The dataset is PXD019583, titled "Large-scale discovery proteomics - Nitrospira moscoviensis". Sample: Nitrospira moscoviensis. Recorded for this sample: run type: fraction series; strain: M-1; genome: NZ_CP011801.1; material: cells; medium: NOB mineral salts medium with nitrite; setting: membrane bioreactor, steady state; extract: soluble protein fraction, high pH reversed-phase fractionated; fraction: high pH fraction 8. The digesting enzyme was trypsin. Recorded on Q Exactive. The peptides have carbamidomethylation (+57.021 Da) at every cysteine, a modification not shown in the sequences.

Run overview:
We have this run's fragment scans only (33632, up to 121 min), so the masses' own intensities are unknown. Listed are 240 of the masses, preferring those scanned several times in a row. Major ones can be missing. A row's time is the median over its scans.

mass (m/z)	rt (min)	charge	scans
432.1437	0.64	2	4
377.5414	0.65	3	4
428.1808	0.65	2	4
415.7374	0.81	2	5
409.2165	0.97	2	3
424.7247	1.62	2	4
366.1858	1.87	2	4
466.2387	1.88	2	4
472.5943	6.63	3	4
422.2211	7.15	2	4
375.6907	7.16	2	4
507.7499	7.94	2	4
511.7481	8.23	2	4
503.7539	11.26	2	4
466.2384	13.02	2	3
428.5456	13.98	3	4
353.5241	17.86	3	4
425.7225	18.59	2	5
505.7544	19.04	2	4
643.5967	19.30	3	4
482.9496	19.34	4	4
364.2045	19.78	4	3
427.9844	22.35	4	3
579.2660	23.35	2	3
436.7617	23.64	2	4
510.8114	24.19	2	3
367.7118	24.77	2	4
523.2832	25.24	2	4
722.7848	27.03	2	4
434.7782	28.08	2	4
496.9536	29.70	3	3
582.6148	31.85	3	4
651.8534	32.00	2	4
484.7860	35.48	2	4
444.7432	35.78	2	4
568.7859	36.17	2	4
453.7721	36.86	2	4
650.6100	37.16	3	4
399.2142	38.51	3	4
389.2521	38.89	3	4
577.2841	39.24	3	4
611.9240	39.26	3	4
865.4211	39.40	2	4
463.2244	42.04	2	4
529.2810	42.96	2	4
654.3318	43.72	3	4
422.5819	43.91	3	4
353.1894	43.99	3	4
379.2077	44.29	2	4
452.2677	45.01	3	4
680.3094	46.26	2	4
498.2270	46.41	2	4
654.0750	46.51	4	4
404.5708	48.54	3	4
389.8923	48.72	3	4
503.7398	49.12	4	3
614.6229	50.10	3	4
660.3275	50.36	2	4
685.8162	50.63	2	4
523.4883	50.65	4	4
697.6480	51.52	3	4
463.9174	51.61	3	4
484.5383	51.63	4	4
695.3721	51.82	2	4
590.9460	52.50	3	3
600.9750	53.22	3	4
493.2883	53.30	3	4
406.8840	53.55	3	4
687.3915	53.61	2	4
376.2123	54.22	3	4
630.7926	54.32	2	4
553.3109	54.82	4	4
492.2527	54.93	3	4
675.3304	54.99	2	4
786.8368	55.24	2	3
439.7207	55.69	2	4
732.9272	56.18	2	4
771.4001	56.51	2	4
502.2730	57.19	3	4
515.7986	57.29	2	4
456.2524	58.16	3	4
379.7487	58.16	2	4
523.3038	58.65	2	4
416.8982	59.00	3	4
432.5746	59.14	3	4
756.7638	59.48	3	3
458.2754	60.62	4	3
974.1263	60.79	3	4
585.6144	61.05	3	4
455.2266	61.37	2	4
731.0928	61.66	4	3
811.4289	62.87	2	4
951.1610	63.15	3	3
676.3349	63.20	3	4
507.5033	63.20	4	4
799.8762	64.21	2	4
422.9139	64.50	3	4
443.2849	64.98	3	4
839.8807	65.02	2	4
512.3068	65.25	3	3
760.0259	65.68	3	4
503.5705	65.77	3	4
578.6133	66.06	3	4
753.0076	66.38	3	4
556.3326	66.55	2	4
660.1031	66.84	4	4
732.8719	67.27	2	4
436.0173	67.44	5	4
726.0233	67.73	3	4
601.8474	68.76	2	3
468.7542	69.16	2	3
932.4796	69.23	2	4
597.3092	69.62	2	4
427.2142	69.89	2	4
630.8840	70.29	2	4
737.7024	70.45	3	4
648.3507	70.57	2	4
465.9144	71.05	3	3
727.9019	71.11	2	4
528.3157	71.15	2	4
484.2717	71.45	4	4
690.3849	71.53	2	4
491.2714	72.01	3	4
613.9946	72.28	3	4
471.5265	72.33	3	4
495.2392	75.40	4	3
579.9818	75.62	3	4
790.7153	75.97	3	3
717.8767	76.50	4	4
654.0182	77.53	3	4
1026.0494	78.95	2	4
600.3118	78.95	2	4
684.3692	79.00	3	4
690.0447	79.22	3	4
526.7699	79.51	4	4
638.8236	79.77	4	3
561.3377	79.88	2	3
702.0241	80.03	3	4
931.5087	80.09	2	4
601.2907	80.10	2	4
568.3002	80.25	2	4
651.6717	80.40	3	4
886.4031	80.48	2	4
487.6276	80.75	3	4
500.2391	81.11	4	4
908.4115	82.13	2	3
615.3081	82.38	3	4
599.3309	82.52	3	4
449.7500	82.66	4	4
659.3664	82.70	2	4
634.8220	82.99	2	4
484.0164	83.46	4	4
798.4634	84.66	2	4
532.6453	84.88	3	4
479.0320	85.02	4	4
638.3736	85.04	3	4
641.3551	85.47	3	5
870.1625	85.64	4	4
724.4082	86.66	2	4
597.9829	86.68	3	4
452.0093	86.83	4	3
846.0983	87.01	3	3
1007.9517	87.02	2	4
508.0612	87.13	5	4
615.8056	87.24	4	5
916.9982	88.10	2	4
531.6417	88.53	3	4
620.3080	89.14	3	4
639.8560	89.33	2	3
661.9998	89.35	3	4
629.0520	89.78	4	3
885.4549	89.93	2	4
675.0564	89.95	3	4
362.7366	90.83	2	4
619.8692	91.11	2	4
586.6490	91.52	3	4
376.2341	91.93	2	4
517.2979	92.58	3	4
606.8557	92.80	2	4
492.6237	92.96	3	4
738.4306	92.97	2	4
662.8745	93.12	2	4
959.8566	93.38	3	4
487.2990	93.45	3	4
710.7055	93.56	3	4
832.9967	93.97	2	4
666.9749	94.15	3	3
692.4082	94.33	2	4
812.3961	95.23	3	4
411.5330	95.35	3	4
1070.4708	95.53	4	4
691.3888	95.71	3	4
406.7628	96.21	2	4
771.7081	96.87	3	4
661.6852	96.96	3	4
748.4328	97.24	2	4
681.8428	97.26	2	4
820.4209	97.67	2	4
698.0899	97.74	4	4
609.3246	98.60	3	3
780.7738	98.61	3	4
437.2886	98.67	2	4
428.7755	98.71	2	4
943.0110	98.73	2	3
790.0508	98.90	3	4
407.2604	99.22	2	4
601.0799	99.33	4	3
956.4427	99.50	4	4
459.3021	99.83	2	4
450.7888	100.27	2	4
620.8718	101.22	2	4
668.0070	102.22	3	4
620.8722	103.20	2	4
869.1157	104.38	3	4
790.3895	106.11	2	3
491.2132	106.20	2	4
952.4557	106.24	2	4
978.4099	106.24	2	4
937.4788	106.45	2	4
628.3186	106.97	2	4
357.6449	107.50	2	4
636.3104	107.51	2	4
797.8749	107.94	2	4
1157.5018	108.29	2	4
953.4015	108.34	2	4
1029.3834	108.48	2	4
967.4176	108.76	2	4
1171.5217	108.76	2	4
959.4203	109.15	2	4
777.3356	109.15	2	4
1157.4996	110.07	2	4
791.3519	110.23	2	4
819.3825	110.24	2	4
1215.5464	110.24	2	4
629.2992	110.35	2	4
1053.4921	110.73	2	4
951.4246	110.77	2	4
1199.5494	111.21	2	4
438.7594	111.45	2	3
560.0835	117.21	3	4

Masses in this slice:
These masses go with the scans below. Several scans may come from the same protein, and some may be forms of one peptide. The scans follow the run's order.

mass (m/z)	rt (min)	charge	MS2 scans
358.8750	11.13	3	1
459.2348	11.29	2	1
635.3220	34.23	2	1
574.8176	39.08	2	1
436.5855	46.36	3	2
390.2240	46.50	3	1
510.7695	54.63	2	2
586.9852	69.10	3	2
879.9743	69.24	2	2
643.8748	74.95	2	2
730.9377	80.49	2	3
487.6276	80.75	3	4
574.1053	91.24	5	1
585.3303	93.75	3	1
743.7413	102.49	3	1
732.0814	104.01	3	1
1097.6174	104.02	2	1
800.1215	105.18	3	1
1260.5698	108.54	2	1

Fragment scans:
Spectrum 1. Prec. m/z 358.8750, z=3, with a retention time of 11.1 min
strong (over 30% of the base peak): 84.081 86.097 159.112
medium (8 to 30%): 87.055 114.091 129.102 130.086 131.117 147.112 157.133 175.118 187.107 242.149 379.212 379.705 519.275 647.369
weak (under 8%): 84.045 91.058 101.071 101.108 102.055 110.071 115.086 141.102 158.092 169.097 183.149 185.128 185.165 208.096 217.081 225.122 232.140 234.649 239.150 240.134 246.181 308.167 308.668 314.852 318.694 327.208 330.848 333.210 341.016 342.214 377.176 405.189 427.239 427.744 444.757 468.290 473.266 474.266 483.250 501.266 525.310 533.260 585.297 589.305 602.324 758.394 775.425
Putative IDs:
1) SVLQKGESVK, probability 0.99
Interpreted peaks:
- 147.112: y1
- 246.181: y2
- 333.210: y3
- 519.275: y5
- 647.369: y6
- 775.425: y7
- 444.757: y8++
- 187.107: b2
- 129.102: y1-H2O
- 130.086: y1-NH3
- 501.266: y5-H2O
- 758.394: y7-NH3
- 379.212: y7-H2O++
- 379.705: y7-NH3++
- 169.097: b2-H2O
- 159.112: a2
- 217.081: internal-ES
- 242.149: internal-LQ
- 84.045: Imm-E-H2O
- 84.081: Imm-K-NH3
- 86.097: Imm-L/I
- 101.071: Imm-Q
- 101.108: Imm-K
- 102.055: Imm-E

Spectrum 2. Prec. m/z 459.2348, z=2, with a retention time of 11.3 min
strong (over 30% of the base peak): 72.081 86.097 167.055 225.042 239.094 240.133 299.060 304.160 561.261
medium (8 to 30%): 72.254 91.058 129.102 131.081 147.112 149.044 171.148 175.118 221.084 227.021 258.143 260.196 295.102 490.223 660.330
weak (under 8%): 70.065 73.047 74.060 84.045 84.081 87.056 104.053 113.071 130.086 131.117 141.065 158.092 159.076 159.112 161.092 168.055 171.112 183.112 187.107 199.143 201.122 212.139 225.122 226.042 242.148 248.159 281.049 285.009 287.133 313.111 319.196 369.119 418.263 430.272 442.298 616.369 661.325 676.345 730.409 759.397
Putative IDs:
1) ASVVAADER, probability 0.99
Interpreted peaks:
- 175.118: y1
- 304.160: y2
- 490.223: y4
- 561.261: y5
- 660.330: y6
- 759.397: y7
- 159.076: b2
- 258.143: b3
- 158.092: y1-NH3
- 287.133: y2-NH3
- 141.065: b2-H2O
- 240.133: b3-H2O
- 131.081: a2
- 242.148: internal-VAA
- 72.081: Imm-V
- 84.045: Imm-E-H2O

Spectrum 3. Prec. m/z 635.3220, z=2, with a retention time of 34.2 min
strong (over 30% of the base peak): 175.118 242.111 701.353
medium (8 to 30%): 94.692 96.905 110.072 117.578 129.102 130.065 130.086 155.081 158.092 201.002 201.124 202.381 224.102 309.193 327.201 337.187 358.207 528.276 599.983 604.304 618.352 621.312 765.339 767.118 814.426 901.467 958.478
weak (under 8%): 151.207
Putative IDs:
1) VDPGSLPTEQAR, probability 0.99
Interpreted peaks:
- 175.118: y1
- 604.304: y5
- 701.353: y6
- 814.426: y7
- 901.467: y8
- 958.478: y9
- 528.276: y10++
- 158.092: y1-NH3
- 155.081: internal-PG
- 201.124: internal-SL
- 224.102: internal-PGS-H2O
- 242.111: internal-PGS

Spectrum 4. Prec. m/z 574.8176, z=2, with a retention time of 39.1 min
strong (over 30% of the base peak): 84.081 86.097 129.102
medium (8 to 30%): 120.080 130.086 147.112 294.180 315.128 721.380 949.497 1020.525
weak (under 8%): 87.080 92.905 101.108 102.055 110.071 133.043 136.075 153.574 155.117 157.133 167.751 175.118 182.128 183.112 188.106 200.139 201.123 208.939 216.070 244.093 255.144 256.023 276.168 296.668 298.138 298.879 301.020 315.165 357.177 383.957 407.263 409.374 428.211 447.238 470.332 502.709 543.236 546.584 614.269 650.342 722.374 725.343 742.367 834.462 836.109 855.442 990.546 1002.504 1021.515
Putative IDs:
1) KADIANEIFK, probability 0.99
Interpreted peaks:
- 147.112: y1
- 294.180: y2
- 407.263: y3
- 650.342: y5
- 721.380: y6
- 834.462: y7
- 949.497: y8
- 1020.525: y9
- 200.139: b2
- 315.165: b3
- 742.367: b7
- 855.442: b8
- 1002.504: b9
- 129.102: y1-H2O
- 130.086: y1-NH3
- 276.168: y2-H2O
- 182.128: b2-H2O
- 183.112: b2-NH3
- 298.138: b3-NH3
- 725.343: b7-NH3
- 101.108: a1
- 244.093: internal-NE
- 315.128: internal-ANE
- 357.177: internal-NEI
- 428.211: internal-IANE
- 84.081: Imm-K-NH3
- 86.097: Imm-L/I
- 102.055: Imm-E
- 120.080: Imm-F

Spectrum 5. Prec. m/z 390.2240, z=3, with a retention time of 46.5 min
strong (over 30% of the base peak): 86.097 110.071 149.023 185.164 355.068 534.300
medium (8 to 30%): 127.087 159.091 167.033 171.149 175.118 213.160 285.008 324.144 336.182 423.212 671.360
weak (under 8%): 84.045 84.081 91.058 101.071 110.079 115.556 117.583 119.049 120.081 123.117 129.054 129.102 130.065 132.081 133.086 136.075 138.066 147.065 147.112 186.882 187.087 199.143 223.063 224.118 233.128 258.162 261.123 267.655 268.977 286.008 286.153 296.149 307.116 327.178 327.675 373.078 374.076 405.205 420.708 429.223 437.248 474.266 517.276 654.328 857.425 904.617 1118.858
Putative IDs:
1) LVVWHPYVR, probability 0.99
Interpreted peaks:
- 175.118: y1
- 437.248: y3
- 534.300: y4
- 267.655: y4++
- 671.360: y5
- 336.182: y5++
- 429.223: y6++
- 213.160: b2
- 517.276: y4-NH3
- 654.328: y5-NH3
- 420.708: y6-NH3++
- 185.164: a2
- 171.149: internal-VV-CO
- 199.143: internal-VV
- 233.128: internal-PY-CO
- 261.123: internal-PY
- 286.153: internal-VW
- 296.149: internal-WH-CO
- 324.144: internal-WH
- 423.212: internal-VWH
- 86.097: Imm-L/I
- 110.071: Imm-H
- 136.075: Imm-Y
- 159.091: Imm-W

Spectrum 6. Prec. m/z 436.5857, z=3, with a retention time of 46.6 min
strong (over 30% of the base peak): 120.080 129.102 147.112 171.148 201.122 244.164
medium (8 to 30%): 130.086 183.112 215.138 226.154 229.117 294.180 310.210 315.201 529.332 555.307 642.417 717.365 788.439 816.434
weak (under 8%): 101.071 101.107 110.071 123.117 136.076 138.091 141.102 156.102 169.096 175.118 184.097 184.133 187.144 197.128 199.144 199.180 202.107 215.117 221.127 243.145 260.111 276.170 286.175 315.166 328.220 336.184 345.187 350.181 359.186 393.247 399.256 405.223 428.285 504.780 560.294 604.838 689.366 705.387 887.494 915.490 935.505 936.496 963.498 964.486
Putative IDs:
1) VVTFRPSQVFK, probability 0.99
Interpreted peaks:
- 147.112: y1
- 294.180: y2
- 393.247: y3
- 197.128: y3++
- 705.387: y6
- 504.780: y8++
- 555.307: y9++
- 604.838: y10++
- 199.144: b2
- 915.490: b8
- 129.102: y1-H2O
- 130.086: y1-NH3
- 276.170: y2-H2O
- 171.148: a2
- 315.166: internal-SQV
- 405.223: internal-TFR
- 101.071: Imm-Q
- 101.107: Imm-K
- 120.080: Imm-F

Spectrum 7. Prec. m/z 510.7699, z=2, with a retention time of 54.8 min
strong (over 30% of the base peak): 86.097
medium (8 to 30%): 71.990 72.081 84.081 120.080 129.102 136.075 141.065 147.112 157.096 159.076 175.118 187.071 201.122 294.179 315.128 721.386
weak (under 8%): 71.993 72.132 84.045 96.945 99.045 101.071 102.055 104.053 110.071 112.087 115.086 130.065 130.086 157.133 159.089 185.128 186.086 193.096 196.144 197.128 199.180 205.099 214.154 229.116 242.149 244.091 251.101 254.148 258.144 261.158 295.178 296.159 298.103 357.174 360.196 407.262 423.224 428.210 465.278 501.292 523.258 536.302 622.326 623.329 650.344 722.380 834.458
Relative to scan 4, this peptide measures about 128.10 Da lighter. Recurring here: that scan's y1, y2, y3, y5, y6 and y7. Moved by the same mass: scan 4's b3 to 187.071 (b2 here).
Putative IDs:
1) ADIANEIFK, probability 0.99
Interpreted peaks:
- 147.112: y1
- 294.179: y2
- 407.262: y3
- 536.302: y4
- 650.344: y5
- 721.386: y6
- 834.458: y7
- 187.071: b2
- 129.102: y1-H2O
- 130.086: y1-NH3
- 159.076: a2
- 157.133: internal-IA-CO
- 185.128: internal-IA
- 186.086: internal-AN
- 201.122: internal-DI-CO
- 229.116: internal-DI
- 244.091: internal-NE
- 261.158: internal-IF
- 315.128: internal-ANE
- 357.174: internal-NEI
- 428.210: internal-IANE
- 84.045: Imm-E-H2O
- 84.081: Imm-K-NH3
- 86.097: Imm-L/I
- 102.055: Imm-E
- 120.080: Imm-F

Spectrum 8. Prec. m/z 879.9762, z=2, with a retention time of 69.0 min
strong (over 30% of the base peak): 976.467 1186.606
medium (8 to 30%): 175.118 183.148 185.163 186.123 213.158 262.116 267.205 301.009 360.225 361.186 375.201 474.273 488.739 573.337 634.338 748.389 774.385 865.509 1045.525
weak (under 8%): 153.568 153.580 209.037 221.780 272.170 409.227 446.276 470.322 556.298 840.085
Putative IDs:
1) VLFNVPLPMNPQHPR, probability 0.99
Interpreted peaks:
- 175.118: y1
- 272.170: y2
- 409.227: y3
- 634.338: y5
- 976.467: y8
- 488.739: y8++
- 1186.606: y10
- 213.158: b2
- 360.225: b3
- 474.273: b4
- 573.337: b5
- 185.163: a2
- 446.276: a4
- 262.116: internal-FN
- 361.186: internal-FNV
- 375.201: internal-LFN

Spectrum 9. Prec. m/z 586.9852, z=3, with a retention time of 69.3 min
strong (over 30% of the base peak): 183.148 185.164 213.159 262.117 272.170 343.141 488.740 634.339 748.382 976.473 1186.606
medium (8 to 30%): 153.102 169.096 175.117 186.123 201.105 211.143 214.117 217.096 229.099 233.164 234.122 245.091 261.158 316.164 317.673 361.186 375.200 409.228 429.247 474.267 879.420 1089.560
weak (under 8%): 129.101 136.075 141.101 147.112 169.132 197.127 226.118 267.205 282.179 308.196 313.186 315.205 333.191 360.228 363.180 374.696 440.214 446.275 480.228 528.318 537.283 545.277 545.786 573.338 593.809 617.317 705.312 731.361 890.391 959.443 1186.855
The same neutral mass as scan 8, in a different charge state and at about the same time. The peaks in common include scan 8's b5, y1, y2, y3, y5, y8, y8++ and y10.
Putative IDs:
1) VLFNVPLPMNPQHPR, probability 0.99
Interpreted peaks:
- 175.117: y1
- 272.170: y2
- 409.228: y3
- 537.283: y4
- 634.339: y5
- 317.673: y5++
- 748.382: y6
- 374.696: y6++
- 879.420: y7
- 440.214: y7++
- 976.473: y8
- 488.740: y8++
- 1089.560: y9
- 545.277: y9++
- 1186.606: y10
- 593.809: y10++
- 213.159: b2
- 360.228: b3
- 474.267: b4
- 573.338: b5
- 617.317: y5-NH3
- 731.361: y6-NH3
- 959.443: y8-NH3
- 480.228: y8-NH3++
- 185.164: a2
- 446.275: a4
- 169.132: internal-VP-CO
- 183.148: internal-PL-CO
- 186.123: internal-NV-CO
- 197.127: internal-VP
- 201.105: internal-PM-CO
- 211.143: internal-PL
- 214.117: internal-NV
- 226.118: internal-PQ
- 229.099: internal-PM
- 233.164: internal-LF-CO
- 234.122: internal-FN-CO
- 261.158: internal-LF
- 262.117: internal-FN
- 308.196: internal-PLP
- 343.141: internal-PMN
- 361.186: internal-FNV
- 375.200: internal-LFN
- 705.312: internal-PMNPQH

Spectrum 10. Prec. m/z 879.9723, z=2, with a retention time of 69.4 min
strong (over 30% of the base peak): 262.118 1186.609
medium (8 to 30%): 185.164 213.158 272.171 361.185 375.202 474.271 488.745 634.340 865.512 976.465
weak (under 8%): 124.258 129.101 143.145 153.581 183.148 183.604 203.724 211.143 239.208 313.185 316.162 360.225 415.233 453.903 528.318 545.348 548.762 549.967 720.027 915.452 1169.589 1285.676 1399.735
Same neutral mass as scan 9, in a different charge state and at about the same time. Shared peaks include scan 9's b2, b3, b4, y2, y5, y8, y8++ and y10.
Putative IDs:
1) VLFNVPLPMNPQHPR, probability 0.99
Interpreted peaks:
- 272.171: y2
- 634.340: y5
- 976.465: y8
- 488.745: y8++
- 1186.609: y10
- 1285.676: y11
- 1399.735: y12
- 213.158: b2
- 360.225: b3
- 474.271: b4
- 1169.589: y10-NH3
- 185.164: a2
- 183.148: internal-PL-CO
- 211.143: internal-PL
- 262.118: internal-FN
- 361.185: internal-FNV
- 375.202: internal-LFN

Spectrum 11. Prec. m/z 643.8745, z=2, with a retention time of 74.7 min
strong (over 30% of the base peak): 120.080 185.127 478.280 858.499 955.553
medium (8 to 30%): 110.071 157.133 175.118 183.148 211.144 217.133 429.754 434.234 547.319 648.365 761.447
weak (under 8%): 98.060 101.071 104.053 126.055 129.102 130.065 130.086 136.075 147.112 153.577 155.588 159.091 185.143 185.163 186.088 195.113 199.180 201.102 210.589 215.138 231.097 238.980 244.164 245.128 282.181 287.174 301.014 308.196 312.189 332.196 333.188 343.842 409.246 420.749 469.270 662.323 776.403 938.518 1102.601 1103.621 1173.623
Putative IDs:
1) IAFPPLTLTSAR, probability 0.99
Interpreted peaks:
- 175.118: y1
- 333.188: y3
- 434.234: y4
- 547.319: y5
- 648.365: y6
- 761.447: y7
- 858.499: y8
- 429.754: y8++
- 955.553: y9
- 478.280: y9++
- 185.127: b2
- 332.196: b3
- 420.749: y8-H2O++
- 938.518: y9-NH3
- 469.270: y9-H2O++
- 157.133: a2
- 183.148: internal-PL-CO
- 195.113: internal-PP
- 211.144: internal-PL
- 215.138: internal-LT
- 217.133: internal-FP-CO
- 245.128: internal-FP
- 308.196: internal-PPL
- 312.189: internal-PLT
- 409.246: internal-PPLT
- 120.080: Imm-F

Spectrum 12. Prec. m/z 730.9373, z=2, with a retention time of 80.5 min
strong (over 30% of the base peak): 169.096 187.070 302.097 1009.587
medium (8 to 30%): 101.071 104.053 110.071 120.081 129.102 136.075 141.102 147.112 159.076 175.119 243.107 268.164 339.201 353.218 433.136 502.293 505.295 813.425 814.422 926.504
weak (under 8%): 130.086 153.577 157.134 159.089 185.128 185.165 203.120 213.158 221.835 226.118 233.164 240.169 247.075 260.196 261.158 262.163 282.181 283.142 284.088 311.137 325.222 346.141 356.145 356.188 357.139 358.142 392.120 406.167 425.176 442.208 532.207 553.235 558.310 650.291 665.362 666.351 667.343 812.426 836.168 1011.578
Putative IDs:
1) ALPAVPGALLHFVR, probability 0.90
Interpreted peaks:
- 175.119: y1
- 558.310: y4
- 1009.587: y9
- 505.295: y9++
- 185.128: b2
- 282.181: b3
- 353.218: b4
- 157.134: a2
- 325.222: a4
- 226.118: internal-PGA
- 268.164: internal-PAV
- 339.201: internal-PGAL
- 110.071: Imm-H
- 120.081: Imm-F

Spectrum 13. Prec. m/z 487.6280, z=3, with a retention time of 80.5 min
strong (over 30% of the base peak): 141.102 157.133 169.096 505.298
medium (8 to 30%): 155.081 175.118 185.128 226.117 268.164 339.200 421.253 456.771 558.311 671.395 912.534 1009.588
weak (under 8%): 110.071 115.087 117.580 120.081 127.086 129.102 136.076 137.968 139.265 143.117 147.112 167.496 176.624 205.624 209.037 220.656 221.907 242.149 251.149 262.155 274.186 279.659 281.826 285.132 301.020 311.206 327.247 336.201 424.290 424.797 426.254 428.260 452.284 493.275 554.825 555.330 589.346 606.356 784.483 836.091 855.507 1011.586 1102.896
The same neutral mass as scan 12, at another charge and at about the same time. The peaks in common include that scan's b2, y1, y4, y9 and y9++.
Putative IDs:
1) ALPAVPGALLHFVR, probability 0.99
Interpreted peaks:
- 175.118: y1
- 274.186: y2
- 421.253: y3
- 558.311: y4
- 279.659: y4++
- 671.395: y5
- 336.201: y5++
- 784.483: y6
- 855.507: y7
- 428.260: y7++
- 912.534: y8
- 456.771: y8++
- 1009.588: y9
- 505.298: y9++
- 426.254: y12+++
- 185.128: b2
- 452.284: b5
- 606.356: b7
- 157.133: a2
- 424.290: a5
- 127.086: internal-PG-CO
- 141.102: internal-PA-CO
- 155.081: internal-PG
- 169.096: internal-PA
- 226.117: internal-PGA
- 242.149: internal-GAL
- 251.149: internal-LH
- 268.164: internal-PAV
- 285.132: internal-HF
- 339.200: internal-PGAL
- 493.275: internal-PAVPGA
- 589.346: internal-PGALLH
- 110.071: Imm-H
- 120.081: Imm-F

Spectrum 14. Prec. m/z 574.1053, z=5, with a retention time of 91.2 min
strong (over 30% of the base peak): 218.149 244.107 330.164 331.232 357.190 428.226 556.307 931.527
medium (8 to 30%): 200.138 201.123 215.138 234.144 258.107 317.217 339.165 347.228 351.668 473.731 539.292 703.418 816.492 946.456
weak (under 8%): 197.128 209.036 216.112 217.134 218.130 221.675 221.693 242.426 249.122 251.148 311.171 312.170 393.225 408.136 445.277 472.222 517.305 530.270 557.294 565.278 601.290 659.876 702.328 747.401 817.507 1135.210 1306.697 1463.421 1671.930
Putative IDs:
1) TDIAKPLHGLGSGVFEIALPFHGDAFR isolated at M+1, probability 0.90
Interpreted peaks:
- 393.225: y3
- 565.278: y5
- 702.328: y6
- 351.668: y6++
- 946.456: y8
- 473.731: y8++
- 530.270: y9++
- 330.164: b3
- 747.401: b15++

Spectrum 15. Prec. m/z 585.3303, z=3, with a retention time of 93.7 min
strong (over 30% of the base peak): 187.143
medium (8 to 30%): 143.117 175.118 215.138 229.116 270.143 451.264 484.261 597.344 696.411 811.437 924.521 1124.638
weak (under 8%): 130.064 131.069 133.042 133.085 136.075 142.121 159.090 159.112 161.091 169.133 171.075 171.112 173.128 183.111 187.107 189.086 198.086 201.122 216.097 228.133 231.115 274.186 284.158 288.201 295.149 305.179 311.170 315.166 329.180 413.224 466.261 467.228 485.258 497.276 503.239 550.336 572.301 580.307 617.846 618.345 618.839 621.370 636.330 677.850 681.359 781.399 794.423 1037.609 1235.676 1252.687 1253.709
Putative IDs:
1) TLTSVQSILDVLATHR, probability 0.99
Interpreted peaks:
- 175.118: y1
- 413.224: y3
- 484.261: y4
- 597.344: y5
- 696.411: y6
- 811.437: y7
- 924.521: y8
- 1037.609: y9
- 1124.638: y10
- 1252.687: y11
- 215.138: b2
- 295.149: y2-NH3
- 467.228: y4-NH3
- 1235.676: y11-NH3
- 617.846: y11-H2O++
- 618.345: y11-NH3++
- 187.143: a2
- 159.112: internal-SV-CO
- 161.091: internal-TS-CO
- 171.075: internal-TS-H2O
- 173.128: internal-SI-CO
- 183.111: internal-SI-H2O
- 187.107: internal-SV
- 189.086: internal-TS
- 198.086: internal-QS-H2O
- 201.122: internal-SI
- 216.097: internal-QS
- 228.133: internal-VQ
- 229.116: internal-LD
- 311.170: internal-QSI-H2O
- 315.166: internal-SVQ
- 329.180: internal-QSI

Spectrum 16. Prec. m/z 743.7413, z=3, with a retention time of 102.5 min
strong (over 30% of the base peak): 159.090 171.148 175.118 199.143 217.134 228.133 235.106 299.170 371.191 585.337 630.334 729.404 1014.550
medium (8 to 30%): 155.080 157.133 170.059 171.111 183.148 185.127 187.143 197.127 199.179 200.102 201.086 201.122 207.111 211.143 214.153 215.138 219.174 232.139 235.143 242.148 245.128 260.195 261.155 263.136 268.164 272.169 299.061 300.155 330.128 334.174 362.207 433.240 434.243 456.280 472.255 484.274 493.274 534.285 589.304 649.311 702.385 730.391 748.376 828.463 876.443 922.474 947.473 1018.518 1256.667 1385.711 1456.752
Putative IDs:
1) VVYAVQLAEEIWVVHAFQK, probability 0.90
Interpreted peaks:
- 493.274: y4
- 630.334: y5
- 729.404: y6
- 828.463: y7
- 1014.550: y8
- 1256.667: y10
- 1385.711: y11
- 1456.752: y12
- 199.143: b2
- 362.207: b3
- 433.240: b4
- 171.148: a2
- 299.170: internal-AVQ
- 330.128: internal-AEE
- 334.174: internal-VYA
- 159.090: Imm-W

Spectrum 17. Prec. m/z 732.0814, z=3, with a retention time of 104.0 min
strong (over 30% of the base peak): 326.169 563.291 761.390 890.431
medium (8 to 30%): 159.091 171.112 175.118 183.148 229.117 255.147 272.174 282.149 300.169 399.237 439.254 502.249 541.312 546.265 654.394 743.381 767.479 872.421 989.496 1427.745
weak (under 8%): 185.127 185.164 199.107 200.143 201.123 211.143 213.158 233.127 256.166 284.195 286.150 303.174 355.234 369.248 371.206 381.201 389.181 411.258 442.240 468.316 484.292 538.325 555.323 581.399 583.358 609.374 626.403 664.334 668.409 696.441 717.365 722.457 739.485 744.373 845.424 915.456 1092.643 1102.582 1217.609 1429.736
Putative IDs:
1) WLVLAALPIDLVEPTPYQR, probability 0.90
Interpreted peaks:
- 175.118: y1
- 303.174: y2
- 563.291: y4
- 282.149: y4++
- 664.334: y5
- 761.390: y6
- 381.201: y6++
- 890.431: y7
- 989.496: y8
- 1102.582: y9
- 1217.609: y10
- 1427.745: y12
- 300.169: b2
- 399.237: b3
- 583.358: b5
- 654.394: b6
- 767.479: b7
- 1092.643: b10
- 286.150: y2-NH3
- 546.265: y4-NH3
- 743.381: y6-H2O
- 872.421: y7-H2O
- 272.174: a2
- 626.403: a6
- 739.485: a7
- 171.112: internal-PT-CO
- 183.148: internal-LP-CO
- 185.127: internal-LA
- 185.164: internal-LV-CO
- 199.107: internal-PT
- 201.123: internal-ID-CO
- 211.143: internal-LP
- 213.158: internal-LV
- 229.117: internal-ID
- 256.166: internal-LAA
- 284.195: internal-VLA
- 326.169: internal-PID
- 355.234: internal-VLAA
- 369.248: internal-LAAL
- 389.181: internal-PYQ
- 439.254: internal-LPID
- 159.091: Imm-W

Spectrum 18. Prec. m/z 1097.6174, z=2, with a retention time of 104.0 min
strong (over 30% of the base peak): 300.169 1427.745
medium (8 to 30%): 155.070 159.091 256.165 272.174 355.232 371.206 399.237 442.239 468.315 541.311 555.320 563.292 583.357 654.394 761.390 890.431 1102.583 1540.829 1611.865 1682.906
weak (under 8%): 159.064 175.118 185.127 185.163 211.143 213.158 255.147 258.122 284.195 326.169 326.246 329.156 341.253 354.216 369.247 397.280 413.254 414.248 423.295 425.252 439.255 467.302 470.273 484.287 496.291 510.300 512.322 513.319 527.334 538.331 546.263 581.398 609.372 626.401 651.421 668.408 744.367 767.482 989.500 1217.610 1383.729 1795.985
Same neutral mass as scan 17, in a different charge state and at about the same time. Recurring here: that scan's y1, y4, y6, y7, y8, y9, y10 and y12.
Putative IDs:
1) WLVLAALPIDLVEPTPYQR, probability 0.99
Interpreted peaks:
- 175.118: y1
- 563.292: y4
- 761.390: y6
- 890.431: y7
- 989.500: y8
- 1102.583: y9
- 1217.610: y10
- 1427.745: y12
- 1540.829: y13
- 1611.865: y14
- 1682.906: y15
- 1795.985: y16
- 300.169: b2
- 399.237: b3
- 512.322: b4
- 583.357: b5
- 654.394: b6
- 767.482: b7
- 546.263: y4-NH3
- 744.367: y6-NH3
- 272.174: a2
- 626.401: a6
- 185.127: internal-LA
- 185.163: internal-LV-CO
- 211.143: internal-LP
- 213.158: internal-LV
- 256.165: internal-LAA
- 284.195: internal-VLA
- 326.169: internal-PID
- 355.232: internal-VLAA
- 369.247: internal-LAAL
- 397.280: internal-LVLA
- 439.255: internal-LPID
- 159.091: Imm-W

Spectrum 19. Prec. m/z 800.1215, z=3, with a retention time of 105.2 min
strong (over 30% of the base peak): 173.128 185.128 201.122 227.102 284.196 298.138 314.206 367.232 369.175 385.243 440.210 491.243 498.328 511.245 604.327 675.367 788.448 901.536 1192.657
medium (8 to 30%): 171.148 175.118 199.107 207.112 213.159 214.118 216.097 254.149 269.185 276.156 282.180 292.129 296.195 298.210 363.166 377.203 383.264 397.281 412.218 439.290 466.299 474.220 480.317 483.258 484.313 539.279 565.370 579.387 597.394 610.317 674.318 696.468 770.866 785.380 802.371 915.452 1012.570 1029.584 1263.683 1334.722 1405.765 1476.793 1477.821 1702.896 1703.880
Putative IDs:
1) SIIAIVVPEAAAAYQILALNTEK, probability 0.99
Interpreted peaks:
- 276.156: y2
- 377.203: y3
- 491.243: y4
- 604.327: y5
- 675.367: y6
- 788.448: y7
- 901.536: y8
- 1029.584: y9
- 1192.657: y10
- 1263.683: y11
- 1334.722: y12
- 1405.765: y13
- 1476.793: y14
- 1702.896: y16
- 201.122: b2
- 314.206: b3
- 385.243: b4
- 498.328: b5
- 597.394: b6
- 696.468: b7
- 474.220: y4-NH3
- 1012.570: y9-NH3
- 296.195: b3-H2O
- 367.232: b4-H2O
- 480.317: b5-H2O
- 579.387: b6-H2O
- 173.128: a2
- 185.128: internal-IA
- 199.107: internal-PE-CO
- 213.159: internal-IV
- 214.118: internal-AAA
- 216.097: internal-NT
- 227.102: internal-PE
- 284.196: internal-AIV
- 292.129: internal-YQ
- 298.138: internal-PEA
- 298.210: internal-IIA
- 363.166: internal-AYQ
- 369.175: internal-PEAA
- 383.264: internal-AIVV
- 397.281: internal-IAIV
- 440.210: internal-PEAAA
- 511.245: internal-PEAAAA

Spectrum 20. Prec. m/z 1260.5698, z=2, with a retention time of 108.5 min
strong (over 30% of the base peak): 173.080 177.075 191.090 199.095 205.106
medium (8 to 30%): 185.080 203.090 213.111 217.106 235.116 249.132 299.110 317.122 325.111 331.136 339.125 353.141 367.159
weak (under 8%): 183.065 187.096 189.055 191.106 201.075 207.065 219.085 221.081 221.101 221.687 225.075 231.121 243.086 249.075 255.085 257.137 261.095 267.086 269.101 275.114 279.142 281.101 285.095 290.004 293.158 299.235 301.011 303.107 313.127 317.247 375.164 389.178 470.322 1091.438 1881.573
Putative IDs: unidentified

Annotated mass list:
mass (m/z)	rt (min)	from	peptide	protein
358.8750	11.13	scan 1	SVLQKGESVK	ihfA
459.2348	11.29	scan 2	ASVVAADER	aroB
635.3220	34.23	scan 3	VDPGSLPTEQAR	DUF547 domain-containing protein (A0A0K2G905)
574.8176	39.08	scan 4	KADIANEIFK	ihfA
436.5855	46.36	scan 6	VVTFRPSQVFK	ihfA
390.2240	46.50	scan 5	LVVWHPYVR	Uncharacterized protein (A0A0K2GHD6)
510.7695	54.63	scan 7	ADIANEIFK	ihfA
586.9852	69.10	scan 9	VLFNVPLPMNPQHPR	Uncharacterized protein (A0A0K2GHD6)
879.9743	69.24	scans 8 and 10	VLFNVPLPMNPQHPR	Uncharacterized protein (A0A0K2GHD6)
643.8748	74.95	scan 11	IAFPPLTLTSAR	Bifunctional deaminase-reductase domain protein (A0A0K2G8S9)
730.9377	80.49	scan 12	ALPAVPGALLHFVR	Bifunctional deaminase-reductase domain protein (A0A0K2G8S9)
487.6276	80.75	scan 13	ALPAVPGALLHFVR	Bifunctional deaminase-reductase domain protein (A0A0K2G8S9)
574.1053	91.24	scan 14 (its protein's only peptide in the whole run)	TDIAKPLHGLGSGVFEIALPFHGDAFR isolated at M+1	Type II toxin-antitoxin system RelE/ParE family toxin (A0A0K2GAW2) (rests on one peptide)
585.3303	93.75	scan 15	TLTSVQSILDVLATHR	aroB
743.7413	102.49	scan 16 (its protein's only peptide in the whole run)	VVYAVQLAEEIWVVHAFQK	Type II toxin-antitoxin system RelE/ParE family toxin (A0A0K2GAW2) (rests on one peptide)
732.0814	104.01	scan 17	WLVLAALPIDLVEPTPYQR	ParB-like N-terminal domain-containing protein (A0A0K2G6C6)
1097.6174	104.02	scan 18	WLVLAALPIDLVEPTPYQR	ParB-like N-terminal domain-containing protein (A0A0K2G6C6)
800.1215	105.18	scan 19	SIIAIVVPEAAAAYQILALNTEK	ParB-like N-terminal domain-containing protein (A0A0K2G6C6)
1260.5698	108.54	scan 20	not assigned	-

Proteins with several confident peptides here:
- Scans 1, 4, 6 and 7: 4 peptides of Integration host factor subunit alpha (ihfA, A0A0K2GJN3). These scans cover residues 3-12, 34-43 and 76-86 of its 91 residues.
- Scans 2 and 15: 2 peptides of 3-dehydroquinate synthase (aroB, A0A0K2G9M9). These scans cover residues 81-96 and 231-239 of its 376 residues.
- Scans 5, 8, 9 and 10: 2 peptides of Uncharacterized protein (NITMOv2_3986, A0A0K2GHD6). These scans cover residues 151-165 and 241-249 of its 309 residues.
- Scans 11, 12 and 13: 2 peptides of Bifunctional deaminase-reductase domain protein (NITMOv2_0929, A0A0K2G8S9). These scans cover residues 83-96 and 156-167 of its 186 residues.
- Scans 14 and 16: 2 peptides of Type II toxin-antitoxin system RelE/ParE family toxin (NITMOv2_1663, A0A0K2GAW2). These scans cover residues 42-87 of its 115 residues.
- Scans 17, 18 and 19: 2 peptides of ParB-like N-terminal domain-containing protein (NITMOv2_0036, A0A0K2G6C6). These scans cover residues 66-84 and 141-163 of its 330 residues.